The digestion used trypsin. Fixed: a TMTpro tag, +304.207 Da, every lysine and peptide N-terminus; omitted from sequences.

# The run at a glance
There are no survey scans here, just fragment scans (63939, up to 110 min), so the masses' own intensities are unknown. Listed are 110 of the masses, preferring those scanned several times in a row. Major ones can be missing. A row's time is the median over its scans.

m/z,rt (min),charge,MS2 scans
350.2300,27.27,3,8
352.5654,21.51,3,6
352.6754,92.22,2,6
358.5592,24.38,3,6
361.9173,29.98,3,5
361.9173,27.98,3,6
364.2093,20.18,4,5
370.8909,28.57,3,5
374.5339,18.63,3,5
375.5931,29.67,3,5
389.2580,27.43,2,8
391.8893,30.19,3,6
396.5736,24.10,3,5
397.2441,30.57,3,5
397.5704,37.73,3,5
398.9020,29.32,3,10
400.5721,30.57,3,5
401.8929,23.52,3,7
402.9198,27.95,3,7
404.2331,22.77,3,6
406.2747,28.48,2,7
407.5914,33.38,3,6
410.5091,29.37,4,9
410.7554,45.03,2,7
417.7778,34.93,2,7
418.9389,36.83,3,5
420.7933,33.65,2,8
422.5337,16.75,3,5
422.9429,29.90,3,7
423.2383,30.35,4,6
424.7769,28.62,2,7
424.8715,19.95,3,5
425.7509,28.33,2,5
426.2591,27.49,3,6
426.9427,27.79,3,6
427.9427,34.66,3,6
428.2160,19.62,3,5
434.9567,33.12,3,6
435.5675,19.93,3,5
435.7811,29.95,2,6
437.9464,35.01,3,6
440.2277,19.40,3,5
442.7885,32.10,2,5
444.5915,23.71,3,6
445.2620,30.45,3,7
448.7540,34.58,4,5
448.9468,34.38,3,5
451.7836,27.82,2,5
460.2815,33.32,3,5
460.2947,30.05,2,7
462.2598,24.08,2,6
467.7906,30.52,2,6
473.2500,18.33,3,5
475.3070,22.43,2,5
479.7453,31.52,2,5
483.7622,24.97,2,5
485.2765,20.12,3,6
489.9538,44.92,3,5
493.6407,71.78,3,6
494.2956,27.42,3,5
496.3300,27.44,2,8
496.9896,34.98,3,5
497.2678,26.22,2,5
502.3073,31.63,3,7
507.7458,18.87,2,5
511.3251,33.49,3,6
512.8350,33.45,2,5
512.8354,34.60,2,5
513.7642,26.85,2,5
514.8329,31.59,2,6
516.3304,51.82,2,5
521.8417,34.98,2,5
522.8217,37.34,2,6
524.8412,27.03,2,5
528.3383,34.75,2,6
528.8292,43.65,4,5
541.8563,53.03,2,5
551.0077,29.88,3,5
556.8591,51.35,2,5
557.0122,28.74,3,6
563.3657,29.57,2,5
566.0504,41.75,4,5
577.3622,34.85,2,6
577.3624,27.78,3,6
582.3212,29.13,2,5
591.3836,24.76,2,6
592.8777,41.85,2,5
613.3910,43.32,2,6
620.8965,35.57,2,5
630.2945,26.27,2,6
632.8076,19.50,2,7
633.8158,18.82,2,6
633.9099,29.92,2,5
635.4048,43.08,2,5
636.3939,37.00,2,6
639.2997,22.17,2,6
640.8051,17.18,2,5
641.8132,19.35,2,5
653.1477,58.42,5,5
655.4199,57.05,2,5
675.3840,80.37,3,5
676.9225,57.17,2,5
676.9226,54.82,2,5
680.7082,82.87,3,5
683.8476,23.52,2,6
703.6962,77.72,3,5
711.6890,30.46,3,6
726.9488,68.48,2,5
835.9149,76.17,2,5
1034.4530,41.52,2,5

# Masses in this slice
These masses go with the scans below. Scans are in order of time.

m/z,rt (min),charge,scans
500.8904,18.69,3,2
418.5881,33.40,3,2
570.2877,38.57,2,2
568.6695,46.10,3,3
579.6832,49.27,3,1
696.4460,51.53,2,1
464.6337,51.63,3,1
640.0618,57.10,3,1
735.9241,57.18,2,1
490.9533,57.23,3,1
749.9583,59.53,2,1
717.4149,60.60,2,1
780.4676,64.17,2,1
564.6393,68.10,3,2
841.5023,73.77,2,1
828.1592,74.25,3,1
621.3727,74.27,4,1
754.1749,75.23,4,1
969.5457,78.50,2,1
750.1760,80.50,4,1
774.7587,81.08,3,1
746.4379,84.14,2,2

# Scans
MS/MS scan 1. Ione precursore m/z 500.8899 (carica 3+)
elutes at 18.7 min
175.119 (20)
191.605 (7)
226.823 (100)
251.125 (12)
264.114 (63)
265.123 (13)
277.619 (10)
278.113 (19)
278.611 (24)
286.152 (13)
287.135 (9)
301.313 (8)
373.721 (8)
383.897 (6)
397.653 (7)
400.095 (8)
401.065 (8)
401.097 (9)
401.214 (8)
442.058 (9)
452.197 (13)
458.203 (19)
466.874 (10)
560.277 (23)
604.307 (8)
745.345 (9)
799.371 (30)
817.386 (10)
Fragment matches: no ion series assigned
Match: no confident match

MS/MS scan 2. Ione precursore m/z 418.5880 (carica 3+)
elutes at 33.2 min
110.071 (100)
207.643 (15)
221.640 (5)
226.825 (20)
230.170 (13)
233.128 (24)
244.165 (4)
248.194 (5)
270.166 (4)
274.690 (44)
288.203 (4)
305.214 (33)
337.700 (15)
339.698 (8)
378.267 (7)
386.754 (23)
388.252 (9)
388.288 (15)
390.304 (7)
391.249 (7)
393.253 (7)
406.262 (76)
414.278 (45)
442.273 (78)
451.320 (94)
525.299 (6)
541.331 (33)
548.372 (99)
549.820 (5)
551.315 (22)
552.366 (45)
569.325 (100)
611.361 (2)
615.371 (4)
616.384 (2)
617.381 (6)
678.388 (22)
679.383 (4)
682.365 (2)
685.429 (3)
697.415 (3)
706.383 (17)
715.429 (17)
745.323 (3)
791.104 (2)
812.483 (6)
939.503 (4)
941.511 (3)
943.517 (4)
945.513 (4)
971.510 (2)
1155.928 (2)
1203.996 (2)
Fragment matches: no ion series assigned
Match: none found

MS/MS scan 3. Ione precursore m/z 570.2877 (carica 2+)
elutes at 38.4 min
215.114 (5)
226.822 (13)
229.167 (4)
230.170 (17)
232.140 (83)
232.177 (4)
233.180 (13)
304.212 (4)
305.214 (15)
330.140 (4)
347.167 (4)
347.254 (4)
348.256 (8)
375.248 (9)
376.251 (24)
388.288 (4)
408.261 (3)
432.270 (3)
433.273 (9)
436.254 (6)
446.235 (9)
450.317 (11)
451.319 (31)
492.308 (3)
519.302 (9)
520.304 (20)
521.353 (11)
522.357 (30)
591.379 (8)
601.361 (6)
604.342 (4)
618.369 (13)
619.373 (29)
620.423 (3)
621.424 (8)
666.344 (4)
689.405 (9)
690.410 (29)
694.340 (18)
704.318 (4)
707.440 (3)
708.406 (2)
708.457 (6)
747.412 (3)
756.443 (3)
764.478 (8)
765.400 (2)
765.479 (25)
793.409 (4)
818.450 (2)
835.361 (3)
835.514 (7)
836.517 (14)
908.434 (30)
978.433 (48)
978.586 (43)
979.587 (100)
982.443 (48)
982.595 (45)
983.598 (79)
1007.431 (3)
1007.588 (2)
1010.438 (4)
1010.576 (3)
Fragment matches:
y2	232.14
y3	347.17
y4	446.24
y6	704.32
b1	436.25
b3	694.34
b4	793.41
b5	908.43
y2-NH3	215.11
y3-NH3	330.14
a1	408.26
a3	666.34
whole tag	305.21
Match: MEEVDGR - highly likely, 90%

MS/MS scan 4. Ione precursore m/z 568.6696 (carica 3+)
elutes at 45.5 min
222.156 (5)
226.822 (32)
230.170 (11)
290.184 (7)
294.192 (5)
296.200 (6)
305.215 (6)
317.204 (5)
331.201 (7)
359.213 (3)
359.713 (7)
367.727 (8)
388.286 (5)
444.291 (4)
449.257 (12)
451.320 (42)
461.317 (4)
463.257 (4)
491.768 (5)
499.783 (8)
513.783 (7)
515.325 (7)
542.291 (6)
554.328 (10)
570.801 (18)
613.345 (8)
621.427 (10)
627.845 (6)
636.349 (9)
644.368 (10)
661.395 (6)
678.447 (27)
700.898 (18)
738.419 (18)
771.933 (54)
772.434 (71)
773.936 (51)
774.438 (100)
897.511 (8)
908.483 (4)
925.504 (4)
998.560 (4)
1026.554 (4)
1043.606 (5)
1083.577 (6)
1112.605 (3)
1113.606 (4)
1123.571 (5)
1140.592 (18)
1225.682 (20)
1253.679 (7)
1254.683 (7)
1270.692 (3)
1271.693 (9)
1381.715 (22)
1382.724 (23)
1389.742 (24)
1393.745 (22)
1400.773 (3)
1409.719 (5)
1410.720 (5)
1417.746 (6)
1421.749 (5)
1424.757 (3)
Fragment matches:
y1	451.32
y3	621.43
y4	678.45
y7	1043.61
b1	461.32
b3	661.40
b3++	331.20
b5	925.50
b5++	463.26
b6	1026.55
b6++	513.78
b7	1083.58
b7++	542.29
b8	1140.59
b8++	570.80
b9	1253.68
y9-H2O	1225.68
y9-H2O++	613.35
b2-NH3	515.33
b3-NH3	644.37
b5-NH3	908.48
b8-NH3	1123.57
a5	897.51
a6	998.56
a8	1112.61
whole tag	305.22
a8 isotope	1113.61
b9 isotope	1254.68
Match: RAETYTGGLK - almost certain, 99%

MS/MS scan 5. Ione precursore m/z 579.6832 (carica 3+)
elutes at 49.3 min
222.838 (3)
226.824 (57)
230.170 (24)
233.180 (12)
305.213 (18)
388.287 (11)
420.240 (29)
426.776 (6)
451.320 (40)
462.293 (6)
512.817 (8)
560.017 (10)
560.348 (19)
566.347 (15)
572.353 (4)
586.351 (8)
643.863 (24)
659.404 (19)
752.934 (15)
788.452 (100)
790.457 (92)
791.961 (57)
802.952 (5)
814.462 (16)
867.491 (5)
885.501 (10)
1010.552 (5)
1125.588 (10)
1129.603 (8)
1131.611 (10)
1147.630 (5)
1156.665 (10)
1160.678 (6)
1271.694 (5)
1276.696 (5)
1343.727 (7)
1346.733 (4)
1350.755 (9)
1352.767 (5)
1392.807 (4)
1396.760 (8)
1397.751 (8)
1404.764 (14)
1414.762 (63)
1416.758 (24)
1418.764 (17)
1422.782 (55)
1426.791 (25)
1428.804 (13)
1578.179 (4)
Fragment matches:
y1	451.32
y2	566.35
y4	814.46
y5	885.50
y6++	659.40
b1	420.24
b2++	426.78
b3++	462.29
b4++	512.82
b5++	586.35
b6++	643.86
y5-H2O	867.49
whole tag	305.21
Match: DKATFDK - almost certain, 99%

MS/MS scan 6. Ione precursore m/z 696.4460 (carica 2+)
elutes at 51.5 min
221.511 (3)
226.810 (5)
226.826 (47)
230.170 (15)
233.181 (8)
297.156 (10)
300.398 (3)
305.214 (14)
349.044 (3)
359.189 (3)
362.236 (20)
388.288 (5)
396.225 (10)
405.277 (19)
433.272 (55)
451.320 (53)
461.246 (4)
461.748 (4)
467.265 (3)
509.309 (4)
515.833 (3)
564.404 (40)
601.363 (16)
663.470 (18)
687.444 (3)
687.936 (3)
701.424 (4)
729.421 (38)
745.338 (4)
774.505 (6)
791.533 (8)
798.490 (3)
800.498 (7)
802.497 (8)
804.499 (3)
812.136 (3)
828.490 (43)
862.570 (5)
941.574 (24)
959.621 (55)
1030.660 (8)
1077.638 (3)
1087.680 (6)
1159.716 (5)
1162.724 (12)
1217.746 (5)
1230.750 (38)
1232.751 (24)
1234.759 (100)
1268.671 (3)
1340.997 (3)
Fragment matches:
y1	451.32
y2	564.40
y3	663.47
y4	791.53
y5	862.57
y6	959.62
y7	1030.66
y7++	515.83
b1	362.24
b2	433.27
b4	601.36
b5	729.42
b6	828.49
b7	941.57
y4-NH3	774.51
a2	405.28
a5	701.42
a6	800.50
prec-H2O++	687.44
prec-NH3++	687.94
int(PAQ)	297.16
int(PAQV)	396.23
int(PAQVI)	509.31
whole tag	305.21
Match: GAPAQVIK - almost certain, 99%

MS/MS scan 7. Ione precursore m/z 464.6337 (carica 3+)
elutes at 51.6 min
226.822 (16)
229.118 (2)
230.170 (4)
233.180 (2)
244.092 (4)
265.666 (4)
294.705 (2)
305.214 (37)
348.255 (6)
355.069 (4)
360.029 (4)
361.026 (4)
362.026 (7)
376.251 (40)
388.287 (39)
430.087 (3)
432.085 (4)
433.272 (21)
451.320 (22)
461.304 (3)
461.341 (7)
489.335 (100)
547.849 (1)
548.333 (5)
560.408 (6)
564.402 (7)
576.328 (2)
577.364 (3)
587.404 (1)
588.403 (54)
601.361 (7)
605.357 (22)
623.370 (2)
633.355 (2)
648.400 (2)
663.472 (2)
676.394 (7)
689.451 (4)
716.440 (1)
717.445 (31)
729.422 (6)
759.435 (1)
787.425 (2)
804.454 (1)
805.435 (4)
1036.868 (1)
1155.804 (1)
Same neutral mass as scan 6, at another charge and at about the same time. Recurring here: that scan's b2, b4, b5, y1, y2 and y3.
Fragment matches:
y1	451.32
y2	564.40
y3	663.47
b2	433.27
b4	601.36
b5	729.42
whole tag	305.21
Match: GAPAQVIK - highly likely, 90%

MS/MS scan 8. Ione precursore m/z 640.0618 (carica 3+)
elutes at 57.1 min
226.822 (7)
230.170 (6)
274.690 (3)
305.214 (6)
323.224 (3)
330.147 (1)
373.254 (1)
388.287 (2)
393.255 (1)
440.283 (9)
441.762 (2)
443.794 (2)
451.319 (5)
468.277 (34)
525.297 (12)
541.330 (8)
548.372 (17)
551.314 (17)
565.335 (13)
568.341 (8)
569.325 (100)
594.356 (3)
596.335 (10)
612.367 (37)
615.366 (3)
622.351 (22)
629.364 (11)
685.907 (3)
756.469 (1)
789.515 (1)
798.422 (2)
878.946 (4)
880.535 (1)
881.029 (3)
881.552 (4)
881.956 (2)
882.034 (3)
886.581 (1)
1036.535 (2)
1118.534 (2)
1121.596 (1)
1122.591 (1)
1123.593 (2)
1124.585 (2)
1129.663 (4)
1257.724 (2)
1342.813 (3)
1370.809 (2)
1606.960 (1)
Fragment matches:
y1	451.32
y2	548.37
y2++	274.69
y4	789.52
b5	886.58
b5++	443.79
b7	1129.66
b7++	565.34
b8	1257.72
b8++	629.36
b9	1370.81
b9++	685.91
b4-NH3	756.47
a9	1342.81
whole tag	305.21
Match: RAQLIQDQLPK - almost certain, 99%

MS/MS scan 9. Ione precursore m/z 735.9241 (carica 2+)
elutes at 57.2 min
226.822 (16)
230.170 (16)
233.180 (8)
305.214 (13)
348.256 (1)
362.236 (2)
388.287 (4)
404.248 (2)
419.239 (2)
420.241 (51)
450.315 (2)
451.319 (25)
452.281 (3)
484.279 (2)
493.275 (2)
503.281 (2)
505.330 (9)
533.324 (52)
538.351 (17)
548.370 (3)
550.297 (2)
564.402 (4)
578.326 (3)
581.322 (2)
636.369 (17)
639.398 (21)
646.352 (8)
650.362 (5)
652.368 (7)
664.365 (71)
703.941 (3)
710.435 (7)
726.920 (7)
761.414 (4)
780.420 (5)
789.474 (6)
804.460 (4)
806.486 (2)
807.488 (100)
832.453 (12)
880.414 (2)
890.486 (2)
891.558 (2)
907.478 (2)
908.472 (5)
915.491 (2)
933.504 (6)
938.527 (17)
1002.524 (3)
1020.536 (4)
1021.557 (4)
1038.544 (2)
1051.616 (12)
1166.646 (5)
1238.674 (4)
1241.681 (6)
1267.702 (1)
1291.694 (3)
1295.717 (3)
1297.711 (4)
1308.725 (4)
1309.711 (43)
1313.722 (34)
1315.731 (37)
Fragment matches:
y1	451.32
y2	538.35
y3	639.40
y4	710.44
y5	807.49
y5++	404.25
y6	938.53
y7	1051.62
b1	420.24
b2	533.32
b3	664.37
b4	761.41
b5	832.45
b6	933.50
b7	1020.54
y5-H2O	789.47
b3-H2O	646.35
b6-H2O	915.49
b7-H2O	1002.52
a2	505.33
a3	636.37
a5	804.46
prec-H2O++	726.92
whole tag	305.21
Match: DLMPATSK - almost certain, 99%
Further peaks fit a co-eluting peptide: FEAQQIK [z=2] - y2 564.40, b2 581.32, b4 780.42, y5 891.56, b5 908.47, b6 1021.56

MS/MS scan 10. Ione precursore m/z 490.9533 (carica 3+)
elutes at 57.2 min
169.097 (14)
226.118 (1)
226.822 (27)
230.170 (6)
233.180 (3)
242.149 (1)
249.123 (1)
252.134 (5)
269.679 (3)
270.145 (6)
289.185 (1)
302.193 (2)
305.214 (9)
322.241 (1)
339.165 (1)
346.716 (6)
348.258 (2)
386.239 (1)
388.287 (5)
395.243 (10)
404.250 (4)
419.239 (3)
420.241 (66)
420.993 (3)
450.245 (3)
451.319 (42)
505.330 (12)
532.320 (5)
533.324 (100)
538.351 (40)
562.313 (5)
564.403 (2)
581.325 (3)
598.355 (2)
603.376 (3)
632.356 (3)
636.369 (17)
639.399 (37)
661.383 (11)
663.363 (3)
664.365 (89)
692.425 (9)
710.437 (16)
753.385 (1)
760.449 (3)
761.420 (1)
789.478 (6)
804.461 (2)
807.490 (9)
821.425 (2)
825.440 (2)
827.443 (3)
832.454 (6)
Same neutral mass as scan 9, at another charge and at about the same time. Shared peaks include that scan's b4, b5, y1, y2, y3, y4, y5 and y5++.
Fragment matches:
y1	451.32
y2	538.35
y2++	269.68
y3	639.40
y4	710.44
y5	807.49
y5++	404.25
b1	420.24
b2	533.32
b3	664.37
b4	761.42
b5	832.45
y4-H2O	692.43
y4-H2O++	346.72
y5-H2O	789.48
y5-H2O++	395.24
a2	505.33
a3	636.37
a5	804.46
int(PA)	169.10
int(PAT-H2O)	252.13
int(PAT)	270.15
whole tag	305.21
Match: DLMPATSK - almost certain, 99%

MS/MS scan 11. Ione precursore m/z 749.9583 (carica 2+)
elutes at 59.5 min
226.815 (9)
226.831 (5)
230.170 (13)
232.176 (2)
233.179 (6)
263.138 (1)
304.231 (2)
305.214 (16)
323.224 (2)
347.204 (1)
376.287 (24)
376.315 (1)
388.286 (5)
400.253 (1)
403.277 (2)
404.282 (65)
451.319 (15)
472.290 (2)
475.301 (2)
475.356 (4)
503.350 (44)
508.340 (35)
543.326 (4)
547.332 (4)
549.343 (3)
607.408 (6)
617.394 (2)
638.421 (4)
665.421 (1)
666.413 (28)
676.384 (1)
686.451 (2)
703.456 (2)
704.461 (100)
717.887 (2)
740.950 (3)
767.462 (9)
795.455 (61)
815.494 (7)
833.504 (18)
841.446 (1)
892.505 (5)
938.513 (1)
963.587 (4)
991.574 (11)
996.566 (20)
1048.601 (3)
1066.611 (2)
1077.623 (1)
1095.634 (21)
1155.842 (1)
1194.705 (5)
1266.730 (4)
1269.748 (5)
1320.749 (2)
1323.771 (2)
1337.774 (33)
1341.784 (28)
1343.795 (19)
Fragment matches:
y1	451.32
y2	508.34
y3	607.41
y4	704.46
y5	833.50
y6	996.57
y7	1095.63
b1	404.28
b2	503.35
b3	666.41
b4	795.46
b5	892.51
b6	991.57
b7	1048.60
y4-H2O	686.45
y5-H2O	815.49
y7-H2O	1077.62
a1	376.29
a2	475.36
a3	638.42
a4	767.46
a6	963.59
prec-H2O++	740.95
int(VY)	263.14
whole tag	305.21
Match: VVYEPVGK - almost certain, 99%

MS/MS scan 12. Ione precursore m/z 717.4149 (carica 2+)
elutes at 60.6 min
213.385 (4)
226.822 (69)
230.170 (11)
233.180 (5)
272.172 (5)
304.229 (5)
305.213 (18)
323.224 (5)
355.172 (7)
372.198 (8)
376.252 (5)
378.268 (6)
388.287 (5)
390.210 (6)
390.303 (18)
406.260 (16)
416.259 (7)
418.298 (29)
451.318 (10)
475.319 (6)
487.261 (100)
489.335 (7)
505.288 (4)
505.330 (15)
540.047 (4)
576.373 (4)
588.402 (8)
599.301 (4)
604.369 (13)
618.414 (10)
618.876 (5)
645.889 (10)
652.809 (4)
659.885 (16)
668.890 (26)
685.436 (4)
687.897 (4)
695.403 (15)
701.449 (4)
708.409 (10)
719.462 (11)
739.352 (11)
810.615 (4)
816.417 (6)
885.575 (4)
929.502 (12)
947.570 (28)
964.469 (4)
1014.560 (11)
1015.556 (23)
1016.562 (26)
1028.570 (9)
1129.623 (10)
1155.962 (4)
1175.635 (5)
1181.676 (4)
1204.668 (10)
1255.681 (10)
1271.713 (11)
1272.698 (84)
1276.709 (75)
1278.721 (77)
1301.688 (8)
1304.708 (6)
Fragment matches:
y2	272.17
y5	487.26
y8	816.42
y9	929.50
y10	1028.57
b1	406.26
b2	505.33
b3	618.41
b4	719.46
b6	947.57
b10++	659.89
b4-H2O	701.45
a1	378.27
prec-H2O++	708.41
int(TGGR)	372.20
whole tag	305.21
Match: TVLTIDTGGRP - almost certain, 99%

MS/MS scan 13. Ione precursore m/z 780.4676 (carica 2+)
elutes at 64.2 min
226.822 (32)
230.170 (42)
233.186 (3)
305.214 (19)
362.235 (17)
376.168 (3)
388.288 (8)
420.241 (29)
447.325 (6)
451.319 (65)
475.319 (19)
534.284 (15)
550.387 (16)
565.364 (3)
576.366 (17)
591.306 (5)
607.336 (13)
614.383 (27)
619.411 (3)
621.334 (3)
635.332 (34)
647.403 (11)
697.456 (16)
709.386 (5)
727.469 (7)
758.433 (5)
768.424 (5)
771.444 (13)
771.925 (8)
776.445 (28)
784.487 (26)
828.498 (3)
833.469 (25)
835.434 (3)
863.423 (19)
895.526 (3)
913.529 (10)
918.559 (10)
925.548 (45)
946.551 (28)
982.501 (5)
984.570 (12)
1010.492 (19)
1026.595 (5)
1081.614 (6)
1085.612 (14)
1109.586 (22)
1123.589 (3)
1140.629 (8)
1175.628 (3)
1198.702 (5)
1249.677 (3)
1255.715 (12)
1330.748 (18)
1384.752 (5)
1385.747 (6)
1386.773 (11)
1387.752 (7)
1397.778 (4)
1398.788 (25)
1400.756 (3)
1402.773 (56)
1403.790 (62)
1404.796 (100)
Fragment matches:
y1	451.32
y2	614.38
y3	727.47
y4	784.49
y5	913.53
y6	984.57
y7	1085.61
y8	1198.70
b1	362.24
b2	475.32
b3	576.37
b4	647.40
b5	776.45
b6	833.47
b7	946.55
y5-H2O	895.53
b5-H2O	758.43
a2	447.33
a4	619.41
a7	918.56
whole tag	305.21
Match: GLTAEGLYK - almost certain, 99%
Further peaks fit a co-eluting peptide: DNTPMFVK [z=2] - b2 534.28, y2 550.39, b3 635.33, y3 697.46, y4 828.50, b5 863.42, y5 925.55, b6 1010.49, y6 1026.60

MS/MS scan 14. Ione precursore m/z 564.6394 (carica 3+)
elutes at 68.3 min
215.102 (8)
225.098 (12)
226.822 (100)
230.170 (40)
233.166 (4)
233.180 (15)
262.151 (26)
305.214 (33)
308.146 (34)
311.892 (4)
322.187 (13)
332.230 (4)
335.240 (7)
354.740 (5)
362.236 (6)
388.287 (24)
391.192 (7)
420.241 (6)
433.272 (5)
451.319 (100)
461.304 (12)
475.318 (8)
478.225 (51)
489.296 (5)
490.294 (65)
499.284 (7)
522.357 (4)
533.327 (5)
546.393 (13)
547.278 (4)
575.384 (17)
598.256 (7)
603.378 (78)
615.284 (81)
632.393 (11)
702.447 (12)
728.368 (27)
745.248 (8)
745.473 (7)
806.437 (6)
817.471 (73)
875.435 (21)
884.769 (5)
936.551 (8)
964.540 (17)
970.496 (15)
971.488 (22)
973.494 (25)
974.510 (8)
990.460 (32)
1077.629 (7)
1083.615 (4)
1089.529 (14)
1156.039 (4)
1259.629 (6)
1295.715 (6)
Fragment matches:
y2	262.15
y3	391.19
y4	478.23
y5	615.28
y5++	308.15
y6	728.37
y7	875.44
y8	990.46
y9	1089.53
y11	1259.63
b1	362.24
b2	433.27
b3	490.29
b4	603.38
b5	702.45
b6	817.47
b7	964.54
b8	1077.63
y5-NH3	598.26
a4	575.38
a7	936.55
int(VD)	215.10
int(HS)	225.10
whole tag	305.21
Match: GAGLVDFIHSESR - almost certain, 99%

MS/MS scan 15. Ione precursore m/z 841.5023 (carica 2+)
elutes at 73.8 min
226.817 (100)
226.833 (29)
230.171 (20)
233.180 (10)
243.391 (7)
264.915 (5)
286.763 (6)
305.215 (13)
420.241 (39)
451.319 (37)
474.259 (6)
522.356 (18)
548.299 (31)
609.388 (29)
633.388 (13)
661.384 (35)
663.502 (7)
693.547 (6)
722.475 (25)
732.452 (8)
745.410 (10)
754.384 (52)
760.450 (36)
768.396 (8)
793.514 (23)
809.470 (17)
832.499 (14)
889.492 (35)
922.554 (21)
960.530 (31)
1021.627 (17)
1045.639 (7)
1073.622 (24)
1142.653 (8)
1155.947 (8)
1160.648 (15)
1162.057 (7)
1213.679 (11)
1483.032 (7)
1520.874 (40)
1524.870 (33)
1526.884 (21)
Fragment matches:
y1	451.32
y2	522.36
y3	609.39
y4	722.48
y5	793.51
y6	922.55
y7	1021.63
b1	420.24
b2	548.30
b3	661.38
b4	760.45
b5	889.49
b6	960.53
b7	1073.62
b8	1160.65
b9-H2O	1213.68
a3	633.39
a4	732.45
prec-H2O++	832.50
whole tag	305.22
Match: DQIVEALSAK - almost certain, 99%

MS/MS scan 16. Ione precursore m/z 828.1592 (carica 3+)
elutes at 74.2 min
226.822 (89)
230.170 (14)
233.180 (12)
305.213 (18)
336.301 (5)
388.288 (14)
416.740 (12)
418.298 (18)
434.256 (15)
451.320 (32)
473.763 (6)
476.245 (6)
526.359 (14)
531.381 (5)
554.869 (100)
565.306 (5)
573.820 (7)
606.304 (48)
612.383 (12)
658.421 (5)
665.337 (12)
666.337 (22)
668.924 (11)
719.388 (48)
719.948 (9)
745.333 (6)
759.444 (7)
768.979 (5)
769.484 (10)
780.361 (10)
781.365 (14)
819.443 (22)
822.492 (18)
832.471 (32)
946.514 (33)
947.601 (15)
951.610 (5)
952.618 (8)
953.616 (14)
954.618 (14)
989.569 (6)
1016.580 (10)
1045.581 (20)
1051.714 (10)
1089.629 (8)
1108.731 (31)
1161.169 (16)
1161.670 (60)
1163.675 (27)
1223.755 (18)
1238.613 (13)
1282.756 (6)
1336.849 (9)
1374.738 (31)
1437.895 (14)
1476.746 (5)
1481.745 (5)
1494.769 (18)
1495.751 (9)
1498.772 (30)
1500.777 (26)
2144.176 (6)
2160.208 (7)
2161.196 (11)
Fragment matches:
y1	451.32
y4	1051.71
y4++	526.36
y5	1108.73
y5++	554.87
y6	1223.76
y6++	612.38
y7	1336.85
y7++	668.92
y8	1437.90
y9++	768.98
b1	434.26
b3	606.30
b4	719.39
b5	832.47
b6	946.51
b7	1045.58
b10	1374.74
b14++	1016.58
prec-NH3+++	822.49
int(GPAK)	658.42
whole tag	305.21
y9++ isotope	769.48
Match: EGDLLNVTLDGPAKK - almost certain, 99%

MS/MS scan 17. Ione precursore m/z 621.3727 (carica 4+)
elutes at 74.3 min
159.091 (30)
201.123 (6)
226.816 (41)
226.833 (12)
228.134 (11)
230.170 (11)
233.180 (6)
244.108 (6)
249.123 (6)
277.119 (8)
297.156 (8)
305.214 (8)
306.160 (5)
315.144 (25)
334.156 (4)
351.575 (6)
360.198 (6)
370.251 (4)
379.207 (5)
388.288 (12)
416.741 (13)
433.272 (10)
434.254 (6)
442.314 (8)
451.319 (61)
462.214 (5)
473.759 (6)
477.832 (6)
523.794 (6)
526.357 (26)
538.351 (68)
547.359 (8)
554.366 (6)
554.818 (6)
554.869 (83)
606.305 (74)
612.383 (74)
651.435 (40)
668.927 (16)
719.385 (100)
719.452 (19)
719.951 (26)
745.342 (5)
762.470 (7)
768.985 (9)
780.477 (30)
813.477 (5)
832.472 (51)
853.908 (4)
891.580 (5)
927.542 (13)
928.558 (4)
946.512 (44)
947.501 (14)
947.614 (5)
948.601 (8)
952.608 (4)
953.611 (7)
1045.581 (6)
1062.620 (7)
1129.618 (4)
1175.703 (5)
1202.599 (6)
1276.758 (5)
The same neutral mass as scan 16, at another charge and at about the same time. The peaks in common include scan 16's b6, b7, y1, y4++, y5++, y6++, y7++ and y9++.
Fragment matches:
y1	451.32
y2++	442.31
y3++	477.83
y4++	526.36
y5++	554.87
y5+++	370.25
y6++	612.38
y7++	668.93
y8++	719.45
y9++	768.99
b1	434.25
b3	606.31
b4	719.39
b5	832.47
b6	946.51
b7	1045.58
b8-NH3	1129.62
int(VT)	201.12
int(LN)	228.13
whole tag	305.21
y8++ isotope	719.95
Match: EGDLLNVTLDGPAKK - almost certain, 99%

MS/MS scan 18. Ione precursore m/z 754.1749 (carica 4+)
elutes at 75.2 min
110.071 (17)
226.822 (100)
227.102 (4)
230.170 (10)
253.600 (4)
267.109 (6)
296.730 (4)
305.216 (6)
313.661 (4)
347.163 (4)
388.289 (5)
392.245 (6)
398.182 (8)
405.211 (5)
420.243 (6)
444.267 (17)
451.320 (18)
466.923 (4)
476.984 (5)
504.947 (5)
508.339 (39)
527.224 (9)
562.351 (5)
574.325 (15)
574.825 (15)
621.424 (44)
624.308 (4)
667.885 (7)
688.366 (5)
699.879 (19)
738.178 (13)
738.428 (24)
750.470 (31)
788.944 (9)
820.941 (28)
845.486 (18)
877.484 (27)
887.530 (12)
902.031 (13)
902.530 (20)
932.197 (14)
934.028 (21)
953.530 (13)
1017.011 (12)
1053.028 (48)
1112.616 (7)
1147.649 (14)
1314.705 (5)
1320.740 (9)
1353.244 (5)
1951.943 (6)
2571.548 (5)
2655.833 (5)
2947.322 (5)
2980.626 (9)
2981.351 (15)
Fragment matches:
y1	451.32
y2	508.34
y3	621.42
y4	750.47
y5	887.53
y5++	444.27
y7	1147.65
y7++	574.33
b1	420.24
b3	624.31
b7++	699.88
b9++	820.94
b10++	877.48
b11++	934.03
a1	392.25
prec-CH4SO++++	738.18
int(HE)	267.11
int(PYH)	398.18
int(PYHE)	527.22
int(EK)	562.35
imm H	110.07
whole tag	305.22
y7++ isotope	574.83
prec-CH4SO++++ isotope	738.43
Match: DM[+15.9949]GNVEKIELLPYHELGK - almost certain, 99%

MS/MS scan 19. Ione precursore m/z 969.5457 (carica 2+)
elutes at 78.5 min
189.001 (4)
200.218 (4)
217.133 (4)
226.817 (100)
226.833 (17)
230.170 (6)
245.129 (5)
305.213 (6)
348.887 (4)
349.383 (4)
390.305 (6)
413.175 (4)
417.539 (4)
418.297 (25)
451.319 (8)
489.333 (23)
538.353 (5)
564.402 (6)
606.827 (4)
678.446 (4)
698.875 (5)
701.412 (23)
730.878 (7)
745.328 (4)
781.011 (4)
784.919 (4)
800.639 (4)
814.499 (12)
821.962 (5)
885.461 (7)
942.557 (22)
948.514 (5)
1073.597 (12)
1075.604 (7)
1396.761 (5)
Fragment matches: no ion series assigned
Match: no confident match
Some peaks fit a peptide that may have been co-isolated: IAPDLQMPFEPSHENM[+15.9949]ANLK [z=3] - y1 451.32, b2 489.33, y2 564.40, y3 678.45, b4 701.41, b5 814.50, b6 942.56, b7 1073.60

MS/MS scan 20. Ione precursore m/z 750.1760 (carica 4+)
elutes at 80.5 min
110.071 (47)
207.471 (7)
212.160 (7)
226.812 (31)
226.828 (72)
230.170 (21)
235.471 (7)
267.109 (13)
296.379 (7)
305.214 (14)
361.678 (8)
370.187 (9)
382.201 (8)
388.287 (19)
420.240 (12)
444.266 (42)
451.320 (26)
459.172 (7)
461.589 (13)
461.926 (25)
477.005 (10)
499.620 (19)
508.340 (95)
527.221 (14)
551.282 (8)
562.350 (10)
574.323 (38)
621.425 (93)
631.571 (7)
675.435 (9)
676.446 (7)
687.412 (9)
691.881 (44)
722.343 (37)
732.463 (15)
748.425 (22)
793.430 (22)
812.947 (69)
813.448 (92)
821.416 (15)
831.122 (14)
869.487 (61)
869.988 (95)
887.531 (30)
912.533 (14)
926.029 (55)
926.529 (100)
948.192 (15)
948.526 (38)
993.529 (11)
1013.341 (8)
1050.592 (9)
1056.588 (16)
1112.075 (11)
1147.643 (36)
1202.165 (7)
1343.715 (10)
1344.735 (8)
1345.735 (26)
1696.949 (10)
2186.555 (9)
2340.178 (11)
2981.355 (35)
Relative to scan 18, this peptide measures about 16.00 Da lighter. Recurring here: scan 18's b1, y1, y2, y3, y5, y5++, y7 and y7++. Shifted by that mass, divided by the ion's charge: that scan's b7++ to 691.88, b9++ to 812.95, b10++ to 869.49, b11++ to 926.03.
Fragment matches:
y1	451.32
y2	508.34
y3	621.43
y5	887.53
y5++	444.27
y6	1050.59
y7	1147.64
y7++	574.32
y9++	687.41
b1	420.24
b2	551.28
b4	722.34
b5	821.42
b7++	691.88
b8++	748.43
b9++	812.95
b10++	869.49
b11++	926.03
y4-H2O	732.46
int(HE)	267.11
int(PYHE)	527.22
int(EK)	562.35
int(EKI)	675.44
imm H	110.07
whole tag	305.21
b9++ isotope	813.45
b10++ isotope	869.99
b11++ isotope	926.53
Match: DMGNVEKIELLPYHELGK - almost certain, 99%

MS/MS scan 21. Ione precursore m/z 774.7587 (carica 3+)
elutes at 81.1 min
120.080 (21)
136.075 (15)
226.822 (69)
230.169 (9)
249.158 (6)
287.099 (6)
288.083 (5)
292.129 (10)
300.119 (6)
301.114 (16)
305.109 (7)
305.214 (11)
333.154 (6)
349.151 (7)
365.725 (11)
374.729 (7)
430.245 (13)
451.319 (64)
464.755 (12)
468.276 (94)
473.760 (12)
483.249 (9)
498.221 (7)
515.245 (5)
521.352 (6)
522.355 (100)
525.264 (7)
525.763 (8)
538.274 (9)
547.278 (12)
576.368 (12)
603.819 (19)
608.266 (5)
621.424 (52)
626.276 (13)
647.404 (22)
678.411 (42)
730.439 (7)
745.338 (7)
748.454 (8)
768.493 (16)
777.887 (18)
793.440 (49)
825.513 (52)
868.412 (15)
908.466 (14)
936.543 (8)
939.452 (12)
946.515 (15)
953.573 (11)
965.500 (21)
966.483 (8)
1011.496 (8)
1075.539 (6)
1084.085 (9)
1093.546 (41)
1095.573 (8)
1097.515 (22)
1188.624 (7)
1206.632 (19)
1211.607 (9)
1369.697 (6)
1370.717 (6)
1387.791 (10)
Fragment matches:
y1	451.32
y2	522.36
y3	621.42
y4	768.49
y5	825.51
y6	953.57
b1	468.28
b3	678.41
b4	793.44
b5	908.47
b7	1093.55
b8	1206.63
b9	1369.70
y6-NH3	936.54
b7-H2O	1075.54
b8-H2O	1188.62
int(DN[+0.9840]G)	288.08
int(YQ)	292.13
int(N[+0.9840]GQ)	301.11
int(QGF)	333.15
int(YQG)	349.15
int(PLDN[+0.9840]G)	498.22
int(PLDN[+0.9840]GQ)	626.28
imm F	120.08
imm Y	136.08
whole tag	305.21
Match: YPLDN[+0.9840]GQLYQGFVAK - almost certain, 99%

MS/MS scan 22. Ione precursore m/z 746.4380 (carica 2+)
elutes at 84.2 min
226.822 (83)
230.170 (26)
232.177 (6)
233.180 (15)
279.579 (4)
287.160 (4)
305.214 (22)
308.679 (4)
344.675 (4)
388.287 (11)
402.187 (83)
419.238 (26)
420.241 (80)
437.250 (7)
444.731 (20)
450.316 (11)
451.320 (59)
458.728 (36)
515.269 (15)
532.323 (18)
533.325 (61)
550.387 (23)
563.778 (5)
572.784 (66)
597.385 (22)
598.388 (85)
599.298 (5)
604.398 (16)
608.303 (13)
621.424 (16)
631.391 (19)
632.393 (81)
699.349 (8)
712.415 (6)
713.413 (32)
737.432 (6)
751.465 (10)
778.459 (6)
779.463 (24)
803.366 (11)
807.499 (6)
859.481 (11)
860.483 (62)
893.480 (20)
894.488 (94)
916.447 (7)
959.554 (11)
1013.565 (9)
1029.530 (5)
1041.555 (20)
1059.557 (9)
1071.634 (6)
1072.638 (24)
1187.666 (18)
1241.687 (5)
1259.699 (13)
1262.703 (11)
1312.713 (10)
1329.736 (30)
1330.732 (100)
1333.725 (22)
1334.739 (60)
Fragment matches:
y1	451.32
y2	598.39
y3	713.41
y4	860.48
y5	959.55
y6	1072.64
b1	420.24
b2	533.33
b3	632.39
b4	779.46
b5	894.49
b6	1041.56
a3	604.40
a4	751.47
a6	1013.57
prec-H2O++	737.43
whole tag	305.21
Match: DLVFDFK - almost certain, 99%

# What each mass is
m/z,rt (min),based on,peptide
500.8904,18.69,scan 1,unlabelled
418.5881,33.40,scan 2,unlabelled
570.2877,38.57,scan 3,MEEVDGR
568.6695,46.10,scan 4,RAETYTGGLK
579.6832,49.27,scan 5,DKATFDK
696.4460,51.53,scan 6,GAPAQVIK
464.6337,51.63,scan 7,GAPAQVIK
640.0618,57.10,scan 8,RAQLIQDQLPK
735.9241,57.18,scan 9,DLMPATSK
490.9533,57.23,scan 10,DLMPATSK
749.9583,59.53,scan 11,VVYEPVGK
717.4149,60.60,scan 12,TVLTIDTGGRP
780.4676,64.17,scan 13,GLTAEGLYK
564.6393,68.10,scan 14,GAGLVDFIHSESR
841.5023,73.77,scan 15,DQIVEALSAK
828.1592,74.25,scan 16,EGDLLNVTLDGPAKK
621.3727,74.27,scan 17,EGDLLNVTLDGPAKK
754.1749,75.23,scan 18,DM[+15.9949]GNVEKIELLPYHELGK
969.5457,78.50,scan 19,unlabelled
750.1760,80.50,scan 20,DMGNVEKIELLPYHELGK
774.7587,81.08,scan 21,YPLDN[+0.9840]GQLYQGFVAK
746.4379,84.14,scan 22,DLVFDFK